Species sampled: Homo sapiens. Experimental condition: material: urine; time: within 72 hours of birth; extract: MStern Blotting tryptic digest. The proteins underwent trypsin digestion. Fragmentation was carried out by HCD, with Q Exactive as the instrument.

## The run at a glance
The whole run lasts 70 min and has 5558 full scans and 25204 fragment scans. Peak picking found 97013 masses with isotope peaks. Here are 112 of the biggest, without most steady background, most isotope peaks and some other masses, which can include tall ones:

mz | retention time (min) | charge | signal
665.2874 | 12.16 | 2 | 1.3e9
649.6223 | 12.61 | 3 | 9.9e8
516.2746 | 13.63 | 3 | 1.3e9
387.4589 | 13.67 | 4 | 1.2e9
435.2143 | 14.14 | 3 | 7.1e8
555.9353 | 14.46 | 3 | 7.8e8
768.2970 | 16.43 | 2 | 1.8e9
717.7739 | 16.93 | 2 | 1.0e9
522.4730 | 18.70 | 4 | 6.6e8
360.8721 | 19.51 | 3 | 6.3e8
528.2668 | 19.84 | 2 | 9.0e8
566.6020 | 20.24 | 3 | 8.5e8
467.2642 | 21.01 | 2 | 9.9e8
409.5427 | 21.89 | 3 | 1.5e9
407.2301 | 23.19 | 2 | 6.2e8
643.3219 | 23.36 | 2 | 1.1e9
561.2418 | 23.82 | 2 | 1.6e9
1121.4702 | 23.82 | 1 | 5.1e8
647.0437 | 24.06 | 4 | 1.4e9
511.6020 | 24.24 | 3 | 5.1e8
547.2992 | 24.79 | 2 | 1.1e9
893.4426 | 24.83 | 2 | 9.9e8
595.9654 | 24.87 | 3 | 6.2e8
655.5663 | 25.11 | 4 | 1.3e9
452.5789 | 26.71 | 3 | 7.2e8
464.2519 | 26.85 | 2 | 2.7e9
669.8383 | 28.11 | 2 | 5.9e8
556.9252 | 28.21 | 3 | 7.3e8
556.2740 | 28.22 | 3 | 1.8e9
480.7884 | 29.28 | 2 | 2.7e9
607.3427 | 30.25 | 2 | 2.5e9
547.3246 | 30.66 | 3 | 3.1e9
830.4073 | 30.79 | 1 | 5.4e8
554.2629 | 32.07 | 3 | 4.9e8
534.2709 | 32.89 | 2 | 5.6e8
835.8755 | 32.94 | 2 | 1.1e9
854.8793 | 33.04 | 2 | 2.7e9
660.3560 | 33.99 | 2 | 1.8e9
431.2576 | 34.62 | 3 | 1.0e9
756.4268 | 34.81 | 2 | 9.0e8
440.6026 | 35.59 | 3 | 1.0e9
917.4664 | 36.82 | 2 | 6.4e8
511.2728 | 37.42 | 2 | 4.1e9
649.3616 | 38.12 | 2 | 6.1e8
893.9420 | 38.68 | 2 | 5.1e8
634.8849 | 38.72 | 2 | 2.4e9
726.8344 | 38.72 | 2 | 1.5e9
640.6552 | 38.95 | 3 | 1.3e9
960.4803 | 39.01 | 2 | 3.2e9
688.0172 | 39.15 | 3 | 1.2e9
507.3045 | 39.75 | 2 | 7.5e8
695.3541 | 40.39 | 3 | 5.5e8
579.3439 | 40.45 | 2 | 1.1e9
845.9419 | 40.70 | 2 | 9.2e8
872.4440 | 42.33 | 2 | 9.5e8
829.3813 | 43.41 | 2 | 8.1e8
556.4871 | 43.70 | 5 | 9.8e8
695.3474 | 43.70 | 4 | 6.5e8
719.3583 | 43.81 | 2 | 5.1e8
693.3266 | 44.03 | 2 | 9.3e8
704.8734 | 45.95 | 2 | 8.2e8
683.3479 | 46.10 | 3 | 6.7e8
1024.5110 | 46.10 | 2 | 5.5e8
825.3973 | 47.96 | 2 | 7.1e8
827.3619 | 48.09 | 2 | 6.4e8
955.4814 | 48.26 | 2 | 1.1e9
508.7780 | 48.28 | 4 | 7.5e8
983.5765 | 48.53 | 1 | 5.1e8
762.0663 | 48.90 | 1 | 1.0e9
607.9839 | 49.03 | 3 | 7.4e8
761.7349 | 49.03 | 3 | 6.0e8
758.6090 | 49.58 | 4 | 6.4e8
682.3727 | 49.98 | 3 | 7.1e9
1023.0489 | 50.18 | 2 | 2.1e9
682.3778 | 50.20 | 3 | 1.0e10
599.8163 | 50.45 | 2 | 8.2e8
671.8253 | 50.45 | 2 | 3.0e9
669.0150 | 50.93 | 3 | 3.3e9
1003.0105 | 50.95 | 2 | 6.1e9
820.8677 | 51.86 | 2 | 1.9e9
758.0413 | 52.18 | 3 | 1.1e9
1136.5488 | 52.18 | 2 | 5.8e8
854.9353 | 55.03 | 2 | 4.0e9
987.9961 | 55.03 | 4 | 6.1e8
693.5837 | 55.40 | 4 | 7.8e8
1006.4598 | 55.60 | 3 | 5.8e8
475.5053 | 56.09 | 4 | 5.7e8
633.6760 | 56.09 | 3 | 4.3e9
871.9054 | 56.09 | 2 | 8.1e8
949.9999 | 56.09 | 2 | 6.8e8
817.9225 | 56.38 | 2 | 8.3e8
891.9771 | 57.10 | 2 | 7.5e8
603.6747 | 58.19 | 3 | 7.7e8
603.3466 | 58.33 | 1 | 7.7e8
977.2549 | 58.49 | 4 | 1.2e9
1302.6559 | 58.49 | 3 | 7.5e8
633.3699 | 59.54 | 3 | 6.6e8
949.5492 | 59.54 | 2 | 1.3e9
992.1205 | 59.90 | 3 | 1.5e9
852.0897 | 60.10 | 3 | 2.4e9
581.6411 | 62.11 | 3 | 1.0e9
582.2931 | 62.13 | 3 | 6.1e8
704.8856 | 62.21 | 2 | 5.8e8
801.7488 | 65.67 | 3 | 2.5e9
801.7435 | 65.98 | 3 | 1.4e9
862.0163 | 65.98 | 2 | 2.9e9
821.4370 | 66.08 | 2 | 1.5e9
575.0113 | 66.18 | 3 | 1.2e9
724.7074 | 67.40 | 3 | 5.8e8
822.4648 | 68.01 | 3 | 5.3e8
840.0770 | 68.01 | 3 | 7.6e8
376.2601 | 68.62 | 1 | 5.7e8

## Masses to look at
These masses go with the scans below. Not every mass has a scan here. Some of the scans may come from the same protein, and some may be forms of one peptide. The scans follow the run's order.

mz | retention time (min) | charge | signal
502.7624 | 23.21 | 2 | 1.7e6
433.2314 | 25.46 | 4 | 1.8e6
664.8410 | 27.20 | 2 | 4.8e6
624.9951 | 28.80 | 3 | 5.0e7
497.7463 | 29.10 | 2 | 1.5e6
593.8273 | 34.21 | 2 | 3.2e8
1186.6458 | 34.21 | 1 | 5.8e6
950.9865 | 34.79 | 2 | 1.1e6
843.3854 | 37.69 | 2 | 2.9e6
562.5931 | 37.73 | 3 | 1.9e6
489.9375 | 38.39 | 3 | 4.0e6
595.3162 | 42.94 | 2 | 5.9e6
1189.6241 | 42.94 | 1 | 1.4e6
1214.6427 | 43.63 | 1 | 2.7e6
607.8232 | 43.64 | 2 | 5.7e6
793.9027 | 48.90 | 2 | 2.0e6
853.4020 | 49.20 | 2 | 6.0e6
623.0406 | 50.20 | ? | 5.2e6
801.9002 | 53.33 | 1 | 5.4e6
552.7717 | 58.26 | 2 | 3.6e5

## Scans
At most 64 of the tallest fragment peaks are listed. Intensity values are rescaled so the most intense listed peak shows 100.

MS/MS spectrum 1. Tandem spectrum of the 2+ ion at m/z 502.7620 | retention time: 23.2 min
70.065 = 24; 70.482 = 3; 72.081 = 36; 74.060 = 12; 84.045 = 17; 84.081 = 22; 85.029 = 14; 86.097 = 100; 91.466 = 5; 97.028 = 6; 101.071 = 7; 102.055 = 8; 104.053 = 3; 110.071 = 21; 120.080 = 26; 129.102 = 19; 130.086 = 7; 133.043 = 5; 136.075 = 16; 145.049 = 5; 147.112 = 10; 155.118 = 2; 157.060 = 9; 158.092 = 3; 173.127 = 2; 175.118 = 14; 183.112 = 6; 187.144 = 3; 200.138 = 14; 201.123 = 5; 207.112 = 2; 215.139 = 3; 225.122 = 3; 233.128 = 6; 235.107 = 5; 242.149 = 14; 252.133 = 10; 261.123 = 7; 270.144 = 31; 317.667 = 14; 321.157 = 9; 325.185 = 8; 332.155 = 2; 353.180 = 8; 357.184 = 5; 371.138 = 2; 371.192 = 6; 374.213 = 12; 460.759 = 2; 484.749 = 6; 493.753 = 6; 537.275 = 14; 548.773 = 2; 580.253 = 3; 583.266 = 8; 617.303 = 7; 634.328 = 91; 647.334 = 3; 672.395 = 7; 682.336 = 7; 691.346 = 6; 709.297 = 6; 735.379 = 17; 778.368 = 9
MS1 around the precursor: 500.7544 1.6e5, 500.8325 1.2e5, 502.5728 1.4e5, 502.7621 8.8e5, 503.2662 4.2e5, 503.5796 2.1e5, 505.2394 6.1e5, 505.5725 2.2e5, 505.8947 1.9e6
Proposed peptides:
* (+27.99)-QLTPYAQR (0.90)
From: Apolipoprotein A-IV (APOA4, P06727)
Marked peaks:
175.12 y1
374.21 y3
537.28 y4
634.33 y5
317.67 y5²⁺
735.38 y6
157.06 b1
270.14 b2
371.19 b3
158.09 y1-NH3
357.18 y3-NH3
617.30 y5-NH3
252.13 b2-H2O
353.18 b3-H2O
242.15 a2
493.75 precursor-H2O²⁺
187.14 internal LT-CO
207.11 internal YA-CO
215.14 internal LT
233.13 internal PY-CO
235.11 internal YA
261.12 internal PY
70.07 imm P
74.06 imm T
84.05 imm Q-NH3
86.10 imm L/I
101.07 imm Q
136.08 imm Y

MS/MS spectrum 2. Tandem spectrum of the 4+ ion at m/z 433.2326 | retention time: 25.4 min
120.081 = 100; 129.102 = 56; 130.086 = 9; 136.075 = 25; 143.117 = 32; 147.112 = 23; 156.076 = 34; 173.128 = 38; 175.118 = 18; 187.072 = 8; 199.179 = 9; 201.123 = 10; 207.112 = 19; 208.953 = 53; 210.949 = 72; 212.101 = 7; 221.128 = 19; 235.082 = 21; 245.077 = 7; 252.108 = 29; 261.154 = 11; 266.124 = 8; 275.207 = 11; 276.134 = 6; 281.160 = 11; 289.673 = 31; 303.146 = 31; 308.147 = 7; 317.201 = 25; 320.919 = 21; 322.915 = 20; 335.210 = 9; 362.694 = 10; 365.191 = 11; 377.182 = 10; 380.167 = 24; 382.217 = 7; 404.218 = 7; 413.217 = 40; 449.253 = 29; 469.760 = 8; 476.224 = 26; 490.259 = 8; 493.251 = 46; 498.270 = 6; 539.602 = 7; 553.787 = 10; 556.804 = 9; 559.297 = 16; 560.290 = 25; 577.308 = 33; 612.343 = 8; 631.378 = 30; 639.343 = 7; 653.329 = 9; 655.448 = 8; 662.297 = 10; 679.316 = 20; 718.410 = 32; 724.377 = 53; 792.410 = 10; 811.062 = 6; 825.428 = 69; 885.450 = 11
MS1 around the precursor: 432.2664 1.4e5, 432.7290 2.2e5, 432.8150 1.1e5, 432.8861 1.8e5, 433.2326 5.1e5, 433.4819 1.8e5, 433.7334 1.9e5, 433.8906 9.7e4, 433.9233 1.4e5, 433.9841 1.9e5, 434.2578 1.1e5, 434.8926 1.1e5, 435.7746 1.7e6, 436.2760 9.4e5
Proposed peptides:
* LNHQLEGLTFQMK(+43.01)K (0.60)
From: Apolipoprotein A-IV (APOA4, P06727), if the peptide is right
Marked peaks:
147.11 y1
449.25 y3
577.31 y4
724.38 y5
362.69 y5²⁺
825.43 y6
413.22 y6²⁺
469.76 y7²⁺
498.27 y8²⁺
365.19 b3
493.25 b4
129.10 y1-H2O
130.09 y1-NH3
560.29 y4-NH3
553.79 y9-H2O²⁺
476.22 b4-NH3
377.18 internal TFQ
380.17 internal NHQ
120.08 imm F

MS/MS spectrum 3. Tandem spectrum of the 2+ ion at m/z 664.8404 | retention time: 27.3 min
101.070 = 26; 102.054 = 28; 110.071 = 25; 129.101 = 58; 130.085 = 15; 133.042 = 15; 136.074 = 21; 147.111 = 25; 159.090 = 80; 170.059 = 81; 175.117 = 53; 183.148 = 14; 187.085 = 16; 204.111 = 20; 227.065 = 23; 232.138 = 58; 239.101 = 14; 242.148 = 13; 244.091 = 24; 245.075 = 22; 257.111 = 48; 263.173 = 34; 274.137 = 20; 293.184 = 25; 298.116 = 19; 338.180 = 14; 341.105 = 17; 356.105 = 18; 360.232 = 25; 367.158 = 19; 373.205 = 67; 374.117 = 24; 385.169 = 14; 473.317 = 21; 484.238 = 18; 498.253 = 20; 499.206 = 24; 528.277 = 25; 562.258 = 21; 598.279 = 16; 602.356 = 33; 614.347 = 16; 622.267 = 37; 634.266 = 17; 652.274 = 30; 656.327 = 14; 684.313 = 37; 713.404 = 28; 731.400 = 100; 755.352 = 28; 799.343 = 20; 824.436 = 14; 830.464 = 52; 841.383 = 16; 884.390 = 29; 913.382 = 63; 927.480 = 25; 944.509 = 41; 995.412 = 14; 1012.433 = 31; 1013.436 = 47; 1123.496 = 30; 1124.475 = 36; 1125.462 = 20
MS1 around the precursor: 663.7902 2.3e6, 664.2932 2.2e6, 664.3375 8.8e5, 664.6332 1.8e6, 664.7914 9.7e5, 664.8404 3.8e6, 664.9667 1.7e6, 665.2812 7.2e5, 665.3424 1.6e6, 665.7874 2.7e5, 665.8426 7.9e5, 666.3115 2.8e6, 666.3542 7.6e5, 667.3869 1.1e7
Proposed peptides:
* (+27.99)-IDQNVEELKGR (0.90)
From: Apolipoprotein A-IV (APOA4, P06727)
Marked peaks:
175.12 y1
232.14 y2
360.23 y3
473.32 y4
602.36 y5
731.40 y6
830.46 y7
944.51 y8
257.11 b2
385.17 b3
499.21 b4
598.28 b5
927.48 y8-NH3
528.28 y9-NH3²⁺
239.10 b2-H2O
367.16 b3-H2O
656.33 precursor-NH3²⁺
101.07 imm Q
102.05 imm E

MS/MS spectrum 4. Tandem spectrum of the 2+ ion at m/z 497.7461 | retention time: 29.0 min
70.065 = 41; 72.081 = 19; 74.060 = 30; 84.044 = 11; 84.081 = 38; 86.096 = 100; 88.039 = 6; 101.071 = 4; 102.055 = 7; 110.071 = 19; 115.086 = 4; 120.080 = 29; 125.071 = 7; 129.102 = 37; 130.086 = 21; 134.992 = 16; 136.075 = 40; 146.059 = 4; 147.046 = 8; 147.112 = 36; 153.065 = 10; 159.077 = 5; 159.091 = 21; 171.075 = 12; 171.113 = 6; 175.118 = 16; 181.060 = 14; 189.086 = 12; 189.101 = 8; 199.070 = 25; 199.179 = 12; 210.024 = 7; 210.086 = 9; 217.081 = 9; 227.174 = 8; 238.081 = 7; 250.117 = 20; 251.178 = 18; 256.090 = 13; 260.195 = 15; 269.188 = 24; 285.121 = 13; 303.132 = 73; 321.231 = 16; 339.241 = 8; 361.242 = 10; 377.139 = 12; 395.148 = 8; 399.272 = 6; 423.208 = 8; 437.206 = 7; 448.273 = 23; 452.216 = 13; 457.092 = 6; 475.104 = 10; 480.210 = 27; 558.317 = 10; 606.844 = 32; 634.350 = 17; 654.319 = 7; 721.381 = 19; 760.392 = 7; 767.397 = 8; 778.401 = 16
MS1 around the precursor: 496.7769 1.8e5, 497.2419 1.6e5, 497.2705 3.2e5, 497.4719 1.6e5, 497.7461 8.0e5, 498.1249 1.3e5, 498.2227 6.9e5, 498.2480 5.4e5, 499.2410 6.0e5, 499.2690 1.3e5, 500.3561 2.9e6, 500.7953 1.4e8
Proposed peptides:
* (+27.99)-STGSWSTLK (0.70)
* ST(+27.99)GSWSTLK (0.10)
* S(+27.99)TGSWSTLK (0.10)
Localization is not certain.
From: Complement factor B (CFB, P00751)
Marked peaks for the first candidate:
147.11 y1
260.20 y2
361.24 y3
448.27 y4
634.35 y5
721.38 y6
778.40 y7
217.08 b2
129.10 y1-H2O
130.09 y1-NH3
760.39 y7-H2O
199.07 b2-H2O
256.09 b3-H2O
88.04 a1
189.09 a2
74.06 imm T
84.08 imm K-NH3
86.10 imm L/I
159.09 imm W

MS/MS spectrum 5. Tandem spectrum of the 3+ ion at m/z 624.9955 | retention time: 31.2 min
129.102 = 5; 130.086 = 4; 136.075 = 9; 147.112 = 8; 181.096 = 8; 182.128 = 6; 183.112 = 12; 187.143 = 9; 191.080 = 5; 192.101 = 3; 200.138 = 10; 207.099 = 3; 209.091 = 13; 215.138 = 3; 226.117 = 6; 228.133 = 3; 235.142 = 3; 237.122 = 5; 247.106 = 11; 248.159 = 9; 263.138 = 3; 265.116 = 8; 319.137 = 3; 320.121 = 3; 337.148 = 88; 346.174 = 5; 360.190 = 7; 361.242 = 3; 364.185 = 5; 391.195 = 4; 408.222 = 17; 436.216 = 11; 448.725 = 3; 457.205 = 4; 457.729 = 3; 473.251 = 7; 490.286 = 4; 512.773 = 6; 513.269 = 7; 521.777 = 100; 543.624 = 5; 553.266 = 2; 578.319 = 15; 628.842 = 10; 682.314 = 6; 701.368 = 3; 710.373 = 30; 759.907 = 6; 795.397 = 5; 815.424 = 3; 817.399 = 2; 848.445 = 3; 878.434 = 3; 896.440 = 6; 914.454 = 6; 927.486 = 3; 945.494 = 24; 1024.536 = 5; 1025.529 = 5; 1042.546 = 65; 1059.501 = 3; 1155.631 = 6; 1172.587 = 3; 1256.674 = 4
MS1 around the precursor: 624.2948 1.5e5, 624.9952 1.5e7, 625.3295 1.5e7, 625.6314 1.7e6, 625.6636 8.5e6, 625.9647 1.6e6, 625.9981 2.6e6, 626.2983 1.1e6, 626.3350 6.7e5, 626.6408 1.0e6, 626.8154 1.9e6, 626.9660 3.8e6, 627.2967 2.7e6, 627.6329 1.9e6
Proposed peptides:
* EPQVYTLPPSRDELTK (0.99)
From: Immunoglobulin gamma-1 heavy chain (P0DOX5) (or a close relative)
Marked peaks:
147.11 y1
248.16 y2
361.24 y3
490.29 y4
848.45 y7
945.49 y8
473.25 y8²⁺
1042.55 y9
521.78 y9²⁺
1155.63 y10
578.32 y10²⁺
1256.67 y11
628.84 y11²⁺
710.37 y12²⁺
759.91 y13²⁺
1025.53 b9
129.10 y1-H2O
130.09 y1-NH3
927.49 y8-H2O
1024.54 y9-H2O
512.77 y9-H2O²⁺
701.37 y12-H2O²⁺
815.42 y14-NH3²⁺
209.09 b2-H2O
337.15 b3-H2O
436.22 b4-H2O
187.14 internal TL-CO
200.14 internal QV-CO
215.14 internal TL
226.12 internal PQ
228.13 internal QV
235.14 internal VY-CO
237.12 internal YT-CO
247.11 internal YT-H2O
263.14 internal VY
265.12 internal YT
346.17 internal VYT-H2O
364.19 internal VYT
391.20 internal QVY
553.27 internal PPSRD
682.31 internal PPSRDE
136.08 imm Y
513.27 y9-H2O²⁺ iso1

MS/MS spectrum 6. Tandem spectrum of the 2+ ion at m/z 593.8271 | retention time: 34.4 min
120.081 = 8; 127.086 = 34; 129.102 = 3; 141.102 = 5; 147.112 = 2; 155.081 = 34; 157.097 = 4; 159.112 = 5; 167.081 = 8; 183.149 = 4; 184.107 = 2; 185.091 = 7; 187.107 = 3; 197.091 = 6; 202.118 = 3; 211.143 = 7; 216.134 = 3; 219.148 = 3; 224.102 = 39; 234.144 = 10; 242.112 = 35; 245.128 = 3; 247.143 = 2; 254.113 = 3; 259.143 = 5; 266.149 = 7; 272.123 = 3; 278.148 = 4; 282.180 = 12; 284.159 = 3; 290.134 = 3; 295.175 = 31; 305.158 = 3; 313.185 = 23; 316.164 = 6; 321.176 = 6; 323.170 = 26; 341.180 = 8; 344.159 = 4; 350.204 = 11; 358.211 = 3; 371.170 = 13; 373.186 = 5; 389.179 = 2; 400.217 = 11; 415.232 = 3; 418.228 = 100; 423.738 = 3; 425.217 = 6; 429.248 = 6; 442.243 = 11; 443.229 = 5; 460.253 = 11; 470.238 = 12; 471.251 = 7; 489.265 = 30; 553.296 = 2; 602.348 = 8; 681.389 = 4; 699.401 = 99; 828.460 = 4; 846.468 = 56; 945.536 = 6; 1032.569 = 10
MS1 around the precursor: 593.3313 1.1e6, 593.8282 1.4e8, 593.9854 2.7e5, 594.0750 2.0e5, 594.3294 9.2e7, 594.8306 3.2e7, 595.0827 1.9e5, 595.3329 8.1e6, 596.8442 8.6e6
Proposed peptides:
* GPSVFPLAPSSK (0.99)
From: Immunoglobulin gamma-1 heavy chain (P0DOX5) (or a close relative)
Marked peaks:
147.11 y1
234.14 y2
321.18 y3
418.23 y4
489.27 y5
602.35 y6
699.40 y7
350.20 y7²⁺
846.47 y8
423.74 y8²⁺
945.54 y9
1032.57 y10
155.08 b2
242.11 b3
341.18 b4
129.10 y1-H2O
216.13 y2-H2O
400.22 y4-H2O
471.25 y5-H2O
681.39 y7-H2O
828.46 y8-H2O
224.10 b3-H2O
323.17 b4-H2O
470.24 b5-H2O
127.09 a2
313.19 a4
157.10 internal PS-CO
159.11 internal SV-CO
167.08 internal PS-H2O
183.15 internal PL-CO
185.09 internal PS
187.11 internal SV
211.14 internal PL
219.15 internal VF-CO
245.13 internal FP
247.14 internal VF
254.11 internal PSS-H2O
266.15 internal PSV-H2O
272.12 internal PSS
282.18 internal PLA
284.16 internal PSV
358.21 internal FPL
429.25 internal FPLA
553.30 internal PLAPSS
120.08 imm F

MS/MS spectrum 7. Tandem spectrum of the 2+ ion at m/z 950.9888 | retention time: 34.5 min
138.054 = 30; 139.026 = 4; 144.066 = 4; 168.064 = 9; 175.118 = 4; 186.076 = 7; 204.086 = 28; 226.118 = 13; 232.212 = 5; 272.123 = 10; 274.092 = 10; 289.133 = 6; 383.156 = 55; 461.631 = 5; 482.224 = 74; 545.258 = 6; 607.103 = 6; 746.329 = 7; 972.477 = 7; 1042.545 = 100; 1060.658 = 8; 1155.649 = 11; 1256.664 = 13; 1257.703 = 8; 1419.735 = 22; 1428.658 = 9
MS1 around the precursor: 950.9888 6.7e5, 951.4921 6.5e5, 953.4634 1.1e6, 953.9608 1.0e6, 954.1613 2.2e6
Proposed peptides:
* (+27.99)-EPQVYTLPPSRDELTK (0.40)
From: Immunoglobulin gamma-1 heavy chain (P0DOX5) (or a close relative), if the peptide is right
Marked peaks:
1042.55 y9
1155.65 y10
1256.66 y11
1419.74 y12
383.16 b3
482.22 b4
746.33 b6
226.12 internal PQ

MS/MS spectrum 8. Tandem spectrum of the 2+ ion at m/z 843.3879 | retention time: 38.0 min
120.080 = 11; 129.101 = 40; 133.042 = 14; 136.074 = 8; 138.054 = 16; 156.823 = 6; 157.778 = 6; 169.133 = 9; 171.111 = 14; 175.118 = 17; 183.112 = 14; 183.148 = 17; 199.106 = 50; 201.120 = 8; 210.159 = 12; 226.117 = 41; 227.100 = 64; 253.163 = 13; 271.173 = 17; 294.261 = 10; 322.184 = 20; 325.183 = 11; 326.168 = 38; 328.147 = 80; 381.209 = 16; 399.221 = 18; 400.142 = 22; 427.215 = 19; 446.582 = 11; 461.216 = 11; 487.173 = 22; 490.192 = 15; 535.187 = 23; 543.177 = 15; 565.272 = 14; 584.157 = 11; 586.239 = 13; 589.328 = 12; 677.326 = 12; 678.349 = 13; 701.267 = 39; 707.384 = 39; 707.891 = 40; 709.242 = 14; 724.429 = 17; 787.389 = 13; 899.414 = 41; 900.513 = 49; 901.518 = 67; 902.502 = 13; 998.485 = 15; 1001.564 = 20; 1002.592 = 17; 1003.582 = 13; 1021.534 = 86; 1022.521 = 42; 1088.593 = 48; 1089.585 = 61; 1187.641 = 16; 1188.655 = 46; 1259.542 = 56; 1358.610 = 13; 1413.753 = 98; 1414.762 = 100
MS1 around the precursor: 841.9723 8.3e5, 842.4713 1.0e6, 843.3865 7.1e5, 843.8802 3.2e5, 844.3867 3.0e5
Proposed peptides:
* TPEVTC(+57.02)VVVDVSHED (0.99)
From: Immunoglobulin gamma-1 heavy chain (P0DOX5) (or a close relative)
Marked peaks:
400.14 y3
487.17 y4
586.24 y5
701.27 y6
1259.54 y11
1358.61 y12
199.11 b2
328.15 b3
427.22 b4
171.11 a2
399.22 a4
326.17 internal PEV
490.19 internal EVTC(+57.02)
133.04 imm C(cam)

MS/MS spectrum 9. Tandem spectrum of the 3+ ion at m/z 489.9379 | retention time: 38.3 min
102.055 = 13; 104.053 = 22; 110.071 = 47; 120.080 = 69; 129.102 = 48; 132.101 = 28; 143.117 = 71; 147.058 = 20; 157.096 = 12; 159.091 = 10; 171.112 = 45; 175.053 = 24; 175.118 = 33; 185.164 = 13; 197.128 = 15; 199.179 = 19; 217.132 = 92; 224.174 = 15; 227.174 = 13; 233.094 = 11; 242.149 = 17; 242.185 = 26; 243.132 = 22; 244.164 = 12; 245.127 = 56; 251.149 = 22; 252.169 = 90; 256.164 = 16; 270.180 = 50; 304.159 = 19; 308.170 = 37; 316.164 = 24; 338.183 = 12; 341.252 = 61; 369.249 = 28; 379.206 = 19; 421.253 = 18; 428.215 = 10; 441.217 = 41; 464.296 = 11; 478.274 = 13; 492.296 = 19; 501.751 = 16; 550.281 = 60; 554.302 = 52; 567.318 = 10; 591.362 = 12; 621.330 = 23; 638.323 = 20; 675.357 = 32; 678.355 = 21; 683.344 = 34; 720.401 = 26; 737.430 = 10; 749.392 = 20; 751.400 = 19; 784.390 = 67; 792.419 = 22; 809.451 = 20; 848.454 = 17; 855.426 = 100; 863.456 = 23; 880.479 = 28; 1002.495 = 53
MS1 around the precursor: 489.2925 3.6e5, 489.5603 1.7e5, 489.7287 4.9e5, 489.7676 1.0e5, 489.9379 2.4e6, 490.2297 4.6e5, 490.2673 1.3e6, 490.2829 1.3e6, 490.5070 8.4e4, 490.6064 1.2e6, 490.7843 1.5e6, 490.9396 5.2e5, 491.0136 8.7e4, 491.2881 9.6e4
Proposed peptides:
* (+27.99)-KLVPFATELHER (0.75)
* K(+27.99)LVPFATELHER (0.10)
Localization is not certain.
From: Apolipoprotein A-IV (APOA4, P06727)
Marked peaks for the first candidate:
175.12 y1
304.16 y2
441.22 y3
554.30 y4
683.34 y5
784.39 y6
855.43 y7
428.22 y7²⁺
1002.50 y8
501.75 y8²⁺
550.28 y9²⁺
157.10 b1
270.18 b2
369.25 b3
252.17 b2-H2O
129.10 a1
242.19 a2
341.25 a3
197.13 internal VP
217.13 internal PF-CO
243.13 internal EL
245.13 internal PF
251.15 internal LH
316.16 internal PFA
102.06 imm E
110.07 imm H
120.08 imm F

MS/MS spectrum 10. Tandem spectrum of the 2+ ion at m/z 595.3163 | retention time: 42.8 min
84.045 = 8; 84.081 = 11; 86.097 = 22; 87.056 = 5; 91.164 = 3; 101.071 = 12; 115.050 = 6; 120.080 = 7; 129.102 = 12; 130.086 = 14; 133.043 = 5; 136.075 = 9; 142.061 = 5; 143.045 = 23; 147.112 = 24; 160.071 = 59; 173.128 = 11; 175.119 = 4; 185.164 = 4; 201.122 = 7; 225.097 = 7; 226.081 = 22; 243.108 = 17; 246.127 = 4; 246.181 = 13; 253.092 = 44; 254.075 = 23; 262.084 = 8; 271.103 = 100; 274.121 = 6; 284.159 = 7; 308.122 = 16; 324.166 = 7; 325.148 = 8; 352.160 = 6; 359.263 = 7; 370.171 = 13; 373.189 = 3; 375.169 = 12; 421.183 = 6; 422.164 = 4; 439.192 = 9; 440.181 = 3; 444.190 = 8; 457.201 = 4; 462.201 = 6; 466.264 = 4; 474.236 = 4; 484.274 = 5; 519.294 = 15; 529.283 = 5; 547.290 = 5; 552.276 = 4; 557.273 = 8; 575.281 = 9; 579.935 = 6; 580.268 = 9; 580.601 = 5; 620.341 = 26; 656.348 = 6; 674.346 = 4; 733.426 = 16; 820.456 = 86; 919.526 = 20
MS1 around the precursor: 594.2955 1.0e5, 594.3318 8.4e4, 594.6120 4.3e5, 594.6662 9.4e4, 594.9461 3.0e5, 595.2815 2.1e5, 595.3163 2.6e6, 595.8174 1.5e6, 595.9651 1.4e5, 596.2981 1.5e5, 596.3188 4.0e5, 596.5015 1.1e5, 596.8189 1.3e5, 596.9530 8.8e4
Proposed peptides:
* (+27.99)-NQVSLTC(+57.02)LVK (0.85)
From: Immunoglobulin gamma-1 heavy chain (P0DOX5) (or a close relative)
Marked peaks:
147.11 y1
246.18 y2
359.26 y3
519.29 y4
620.34 y5
733.43 y6
820.46 y7
919.53 y8
143.05 b1
271.10 b2
370.17 b3
457.20 b4
129.10 y1-H2O
130.09 y1-NH3
253.09 b2-H2O
254.08 b2-NH3
352.16 b3-H2O
439.19 b4-H2O
440.18 b4-NH3
552.28 b5-H2O
115.05 a1
243.11 a2
173.13 internal SL-CO
201.12 internal SL
246.13 internal C(+57.02)L-CO
262.08 internal TC(+57.02)
274.12 internal C(+57.02)L
373.19 internal C(+57.02)LV
375.17 internal LTC(+57.02)
462.20 internal SLTC(+57.02)
474.24 internal TC(+57.02)LV
84.05 imm Q-NH3
84.08 imm K-NH3
86.10 imm L/I
87.06 imm N
101.07 imm Q
133.04 imm C(cam)

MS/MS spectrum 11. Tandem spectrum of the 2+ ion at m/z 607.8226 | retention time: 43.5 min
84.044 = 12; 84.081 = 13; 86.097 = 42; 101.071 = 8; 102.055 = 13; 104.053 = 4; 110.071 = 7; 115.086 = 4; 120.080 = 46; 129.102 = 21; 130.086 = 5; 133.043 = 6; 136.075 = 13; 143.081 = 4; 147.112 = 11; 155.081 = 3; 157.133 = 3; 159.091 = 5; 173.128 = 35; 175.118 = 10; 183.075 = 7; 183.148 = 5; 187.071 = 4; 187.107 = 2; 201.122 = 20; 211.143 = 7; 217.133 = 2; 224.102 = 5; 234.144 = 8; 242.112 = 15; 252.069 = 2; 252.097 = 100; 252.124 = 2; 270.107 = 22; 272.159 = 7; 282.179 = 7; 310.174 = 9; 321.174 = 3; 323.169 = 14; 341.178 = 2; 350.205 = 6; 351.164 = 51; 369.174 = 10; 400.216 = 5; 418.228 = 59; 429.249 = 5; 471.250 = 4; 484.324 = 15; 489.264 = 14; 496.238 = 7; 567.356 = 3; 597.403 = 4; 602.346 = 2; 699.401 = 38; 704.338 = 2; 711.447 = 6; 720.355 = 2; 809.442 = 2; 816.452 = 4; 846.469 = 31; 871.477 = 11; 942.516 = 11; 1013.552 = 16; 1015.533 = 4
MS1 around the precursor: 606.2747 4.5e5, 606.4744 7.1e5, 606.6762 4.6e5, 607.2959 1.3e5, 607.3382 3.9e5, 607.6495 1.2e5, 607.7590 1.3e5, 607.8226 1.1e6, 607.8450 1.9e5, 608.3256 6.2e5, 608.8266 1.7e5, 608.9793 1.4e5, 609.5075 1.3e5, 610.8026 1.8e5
Compared with scan 6, this peptide measures about 27.99 Da heavier. The peaks in common include scan 6's y2, y3, y4, y5, y6, y7, y7²⁺ and y8. Shifted by that mass: that scan's b2 to 183.08, b3 to 270.11, b4 to 369.17.
Proposed peptides:
* (+27.99)-GPSVFPLAPSSK (0.90)
From: Immunoglobulin gamma-1 heavy chain (P0DOX5) (or a close relative)
Marked peaks:
147.11 y1
234.14 y2
321.17 y3
418.23 y4
489.26 y5
602.35 y6
699.40 y7
350.21 y7²⁺
846.47 y8
183.08 b2
270.11 b3
369.17 b4
129.10 y1-H2O
130.09 y1-NH3
400.22 y4-H2O
471.25 y5-H2O
1015.53 y10-NH3
252.10 b3-H2O
351.16 b4-H2O
155.08 a2
242.11 a3
341.18 a4
183.15 internal PL-CO
187.11 internal SV
211.14 internal PL
282.18 internal PLA
429.25 internal FPLA
84.08 imm K-NH3
86.10 imm L/I
120.08 imm F

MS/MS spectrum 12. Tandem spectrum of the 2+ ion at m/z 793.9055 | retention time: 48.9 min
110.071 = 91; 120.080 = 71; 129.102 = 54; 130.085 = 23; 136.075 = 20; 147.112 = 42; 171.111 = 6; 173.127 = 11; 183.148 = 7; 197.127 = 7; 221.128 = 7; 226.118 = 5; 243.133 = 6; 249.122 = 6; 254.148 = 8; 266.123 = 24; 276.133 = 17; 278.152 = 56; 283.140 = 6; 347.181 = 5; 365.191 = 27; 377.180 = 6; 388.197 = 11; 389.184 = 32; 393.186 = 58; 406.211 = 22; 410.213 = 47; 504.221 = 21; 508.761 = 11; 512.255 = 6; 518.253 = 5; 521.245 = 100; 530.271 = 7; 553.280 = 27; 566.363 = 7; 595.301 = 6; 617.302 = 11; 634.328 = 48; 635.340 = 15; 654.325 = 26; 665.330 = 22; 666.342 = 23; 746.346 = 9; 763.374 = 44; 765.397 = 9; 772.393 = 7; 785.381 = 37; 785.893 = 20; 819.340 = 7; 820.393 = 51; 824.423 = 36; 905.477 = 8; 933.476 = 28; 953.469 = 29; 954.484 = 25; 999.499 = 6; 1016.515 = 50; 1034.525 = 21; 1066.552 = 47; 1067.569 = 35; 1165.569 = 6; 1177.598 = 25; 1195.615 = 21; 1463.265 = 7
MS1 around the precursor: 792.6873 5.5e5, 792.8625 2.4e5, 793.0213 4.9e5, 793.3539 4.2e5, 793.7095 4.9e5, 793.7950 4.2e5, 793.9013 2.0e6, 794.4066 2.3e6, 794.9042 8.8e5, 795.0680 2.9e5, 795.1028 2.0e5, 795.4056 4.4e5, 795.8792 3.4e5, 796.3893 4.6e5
Proposed peptides:
* (+27.99)-LNHQLEGLTFQMK (0.85)
From: Apolipoprotein A-IV (APOA4, P06727)
Marked peaks:
147.11 y1
278.15 y2
406.21 y3
553.28 y4
654.33 y5
824.42 y7
953.47 y8
1066.55 y9
666.34 y11²⁺
393.19 b3
521.25 b4
634.33 b5
763.37 b6
820.39 b7
933.48 b8
1034.53 b9
129.10 y1-H2O
130.09 y1-NH3
388.20 y3-H2O
389.18 y3-NH3
1177.60 y10-NH3
504.22 b4-NH3
617.30 b5-NH3
746.35 b6-NH3
1016.52 b9-H2O
508.76 b9-H2O²⁺
365.19 a3
905.48 a8
785.38 precursor-NH3²⁺
171.11 internal GL
221.13 internal TF-CO
243.13 internal LE
249.12 internal TF
266.12 internal HQ
276.13 internal FQ
377.18 internal TFQ
110.07 imm H
120.08 imm F

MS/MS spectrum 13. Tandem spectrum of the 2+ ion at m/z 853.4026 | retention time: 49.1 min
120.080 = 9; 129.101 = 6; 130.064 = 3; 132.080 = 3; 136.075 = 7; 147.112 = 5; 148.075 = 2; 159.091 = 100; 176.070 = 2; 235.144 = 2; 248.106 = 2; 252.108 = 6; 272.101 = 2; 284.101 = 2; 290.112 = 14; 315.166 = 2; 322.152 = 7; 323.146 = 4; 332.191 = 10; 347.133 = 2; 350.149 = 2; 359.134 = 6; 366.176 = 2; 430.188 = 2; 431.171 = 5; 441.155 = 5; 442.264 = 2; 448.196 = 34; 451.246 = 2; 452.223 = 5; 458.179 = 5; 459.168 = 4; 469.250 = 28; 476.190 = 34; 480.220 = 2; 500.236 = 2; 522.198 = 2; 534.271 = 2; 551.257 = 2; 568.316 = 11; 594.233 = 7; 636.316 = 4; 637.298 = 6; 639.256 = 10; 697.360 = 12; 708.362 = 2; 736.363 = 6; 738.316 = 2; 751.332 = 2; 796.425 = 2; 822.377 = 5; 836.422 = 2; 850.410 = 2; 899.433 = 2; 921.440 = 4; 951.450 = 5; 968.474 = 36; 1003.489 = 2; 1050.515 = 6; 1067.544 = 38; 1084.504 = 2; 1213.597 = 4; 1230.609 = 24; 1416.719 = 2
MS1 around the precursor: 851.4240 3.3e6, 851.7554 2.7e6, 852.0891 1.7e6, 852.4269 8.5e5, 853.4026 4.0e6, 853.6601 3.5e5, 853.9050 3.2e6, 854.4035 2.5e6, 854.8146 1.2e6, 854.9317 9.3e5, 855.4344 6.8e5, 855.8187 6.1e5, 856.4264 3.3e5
Proposed peptides:
* (+27.99)-FNWYVDGVEVHNAK (0.85)
From: Immunoglobulin gamma-1 heavy chain (P0DOX5) (or a close relative)
Marked peaks:
147.11 y1
332.19 y3
469.25 y4
568.32 y5
697.36 y6
796.43 y7
968.47 y9
1067.54 y10
534.27 y10²⁺
1230.61 y11
176.07 b1
290.11 b2
476.19 b3
639.26 b4
738.32 b5
129.10 y1-H2O
315.17 y3-NH3
452.22 y4-NH3
836.42 y8-NH3
951.45 y9-NH3
1050.52 y10-NH3
272.10 b2-H2O
458.18 b3-H2O
459.17 b3-NH3
148.08 a1
448.20 a3
252.11 internal HN
322.15 internal WY-CO
323.15 internal HNA
350.15 internal WY
366.18 internal EVH
480.22 internal EVHN
120.08 imm F
136.08 imm Y
159.09 imm W

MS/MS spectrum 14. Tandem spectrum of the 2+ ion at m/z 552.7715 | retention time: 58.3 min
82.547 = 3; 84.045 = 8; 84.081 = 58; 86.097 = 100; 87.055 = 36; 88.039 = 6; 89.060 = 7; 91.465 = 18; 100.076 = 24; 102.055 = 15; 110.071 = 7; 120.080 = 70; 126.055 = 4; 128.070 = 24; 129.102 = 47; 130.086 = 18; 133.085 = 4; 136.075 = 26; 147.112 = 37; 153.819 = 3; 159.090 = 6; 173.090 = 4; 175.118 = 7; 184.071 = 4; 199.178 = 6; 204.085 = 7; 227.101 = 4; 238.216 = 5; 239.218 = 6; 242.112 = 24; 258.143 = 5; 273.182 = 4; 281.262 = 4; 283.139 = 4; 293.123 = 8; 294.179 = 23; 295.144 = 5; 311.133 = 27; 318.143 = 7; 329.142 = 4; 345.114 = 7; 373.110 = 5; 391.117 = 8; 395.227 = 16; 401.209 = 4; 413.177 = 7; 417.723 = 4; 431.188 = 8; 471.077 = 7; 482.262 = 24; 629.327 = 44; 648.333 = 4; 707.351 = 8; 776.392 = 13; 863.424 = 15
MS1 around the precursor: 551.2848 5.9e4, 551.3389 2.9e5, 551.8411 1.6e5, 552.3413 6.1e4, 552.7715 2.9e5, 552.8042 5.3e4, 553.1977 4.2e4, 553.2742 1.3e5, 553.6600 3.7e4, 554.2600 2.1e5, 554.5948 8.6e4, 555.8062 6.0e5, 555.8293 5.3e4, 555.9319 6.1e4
Proposed peptides:
* (+27.99)-VNSFFSTFK (0.90)
From: Apolipoprotein A-IV (APOA4, P06727)
Marked peaks:
147.11 y1
294.18 y2
395.23 y3
482.26 y4
629.33 y5
776.39 y6
863.42 y7
128.07 b1
242.11 b2
329.14 b3
129.10 y1-H2O
130.09 y1-NH3
311.13 b3-H2O
100.08 a1
295.14 internal FF
84.08 imm K-NH3
87.06 imm N
120.08 imm F

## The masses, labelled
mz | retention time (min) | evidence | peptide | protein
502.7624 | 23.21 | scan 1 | (+27.99)-QLTPYAQR | APOA4
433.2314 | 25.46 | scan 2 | LNHQLEGLTFQMK(+43.01)K (uncertain) | APOA4, if the peptide is right
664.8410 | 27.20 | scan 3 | (+27.99)-IDQNVEELKGR | APOA4
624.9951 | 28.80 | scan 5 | EPQVYTLPPSRDELTK | Immunoglobulin gamma-1 heavy chain (P0DOX5) (or a close relative)
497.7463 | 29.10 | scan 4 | (+27.99)-STGSWSTLK (site uncertain) | CFB
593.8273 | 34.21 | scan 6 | GPSVFPLAPSSK | Immunoglobulin gamma-1 heavy chain (P0DOX5) (or a close relative)
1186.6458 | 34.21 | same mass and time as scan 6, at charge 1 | GPSVFPLAPSSK | Immunoglobulin gamma-1 heavy chain (P0DOX5) (or a close relative)
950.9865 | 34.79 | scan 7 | (+27.99)-EPQVYTLPPSRDELTK (only a guess) | Immunoglobulin gamma-1 heavy chain (P0DOX5) (or a close relative), if the peptide is right
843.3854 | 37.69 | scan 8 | TPEVTC(+57.02)VVVDVSHED | Immunoglobulin gamma-1 heavy chain (P0DOX5) (or a close relative)
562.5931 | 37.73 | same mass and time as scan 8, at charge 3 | TPEVTC(+57.02)VVVDVSHED | Immunoglobulin gamma-1 heavy chain (P0DOX5) (or a close relative)
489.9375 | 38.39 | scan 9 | (+27.99)-KLVPFATELHER (site uncertain) | APOA4
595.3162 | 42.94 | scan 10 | (+27.99)-NQVSLTC(+57.02)LVK | Immunoglobulin gamma-1 heavy chain (P0DOX5) (or a close relative)
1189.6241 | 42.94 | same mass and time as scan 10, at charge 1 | (+27.99)-NQVSLTC(+57.02)LVK | Immunoglobulin gamma-1 heavy chain (P0DOX5) (or a close relative)
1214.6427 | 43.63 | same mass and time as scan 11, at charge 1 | (+27.99)-GPSVFPLAPSSK | Immunoglobulin gamma-1 heavy chain (P0DOX5) (or a close relative)
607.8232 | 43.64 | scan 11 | (+27.99)-GPSVFPLAPSSK | Immunoglobulin gamma-1 heavy chain (P0DOX5) (or a close relative)
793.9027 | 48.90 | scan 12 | (+27.99)-LNHQLEGLTFQMK | APOA4
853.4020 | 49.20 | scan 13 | (+27.99)-FNWYVDGVEVHNAK | Immunoglobulin gamma-1 heavy chain (P0DOX5) (or a close relative)
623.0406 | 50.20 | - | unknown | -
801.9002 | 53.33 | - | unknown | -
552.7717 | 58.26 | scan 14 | (+27.99)-VNSFFSTFK | APOA4

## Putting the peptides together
- Scans 1, 3, 9, 12 and 14: 5 peptides of Apolipoprotein A-IV (APOA4, P06727). These scans cover residues 79-90, 156-163, 190-200, 234-246 and 351-359 of its 396 residues. Scan 2 may belong here too.
- Scans 5, 6, 8, 10, 11 and 13: 5 peptides of Immunoglobulin gamma-1 heavy chain (P0DOX5). These scans cover residues 124-135, 258-272, 277-290 and 347-372 of its 449 residues. Each could also come from a close relative. Scan 7 may belong here too.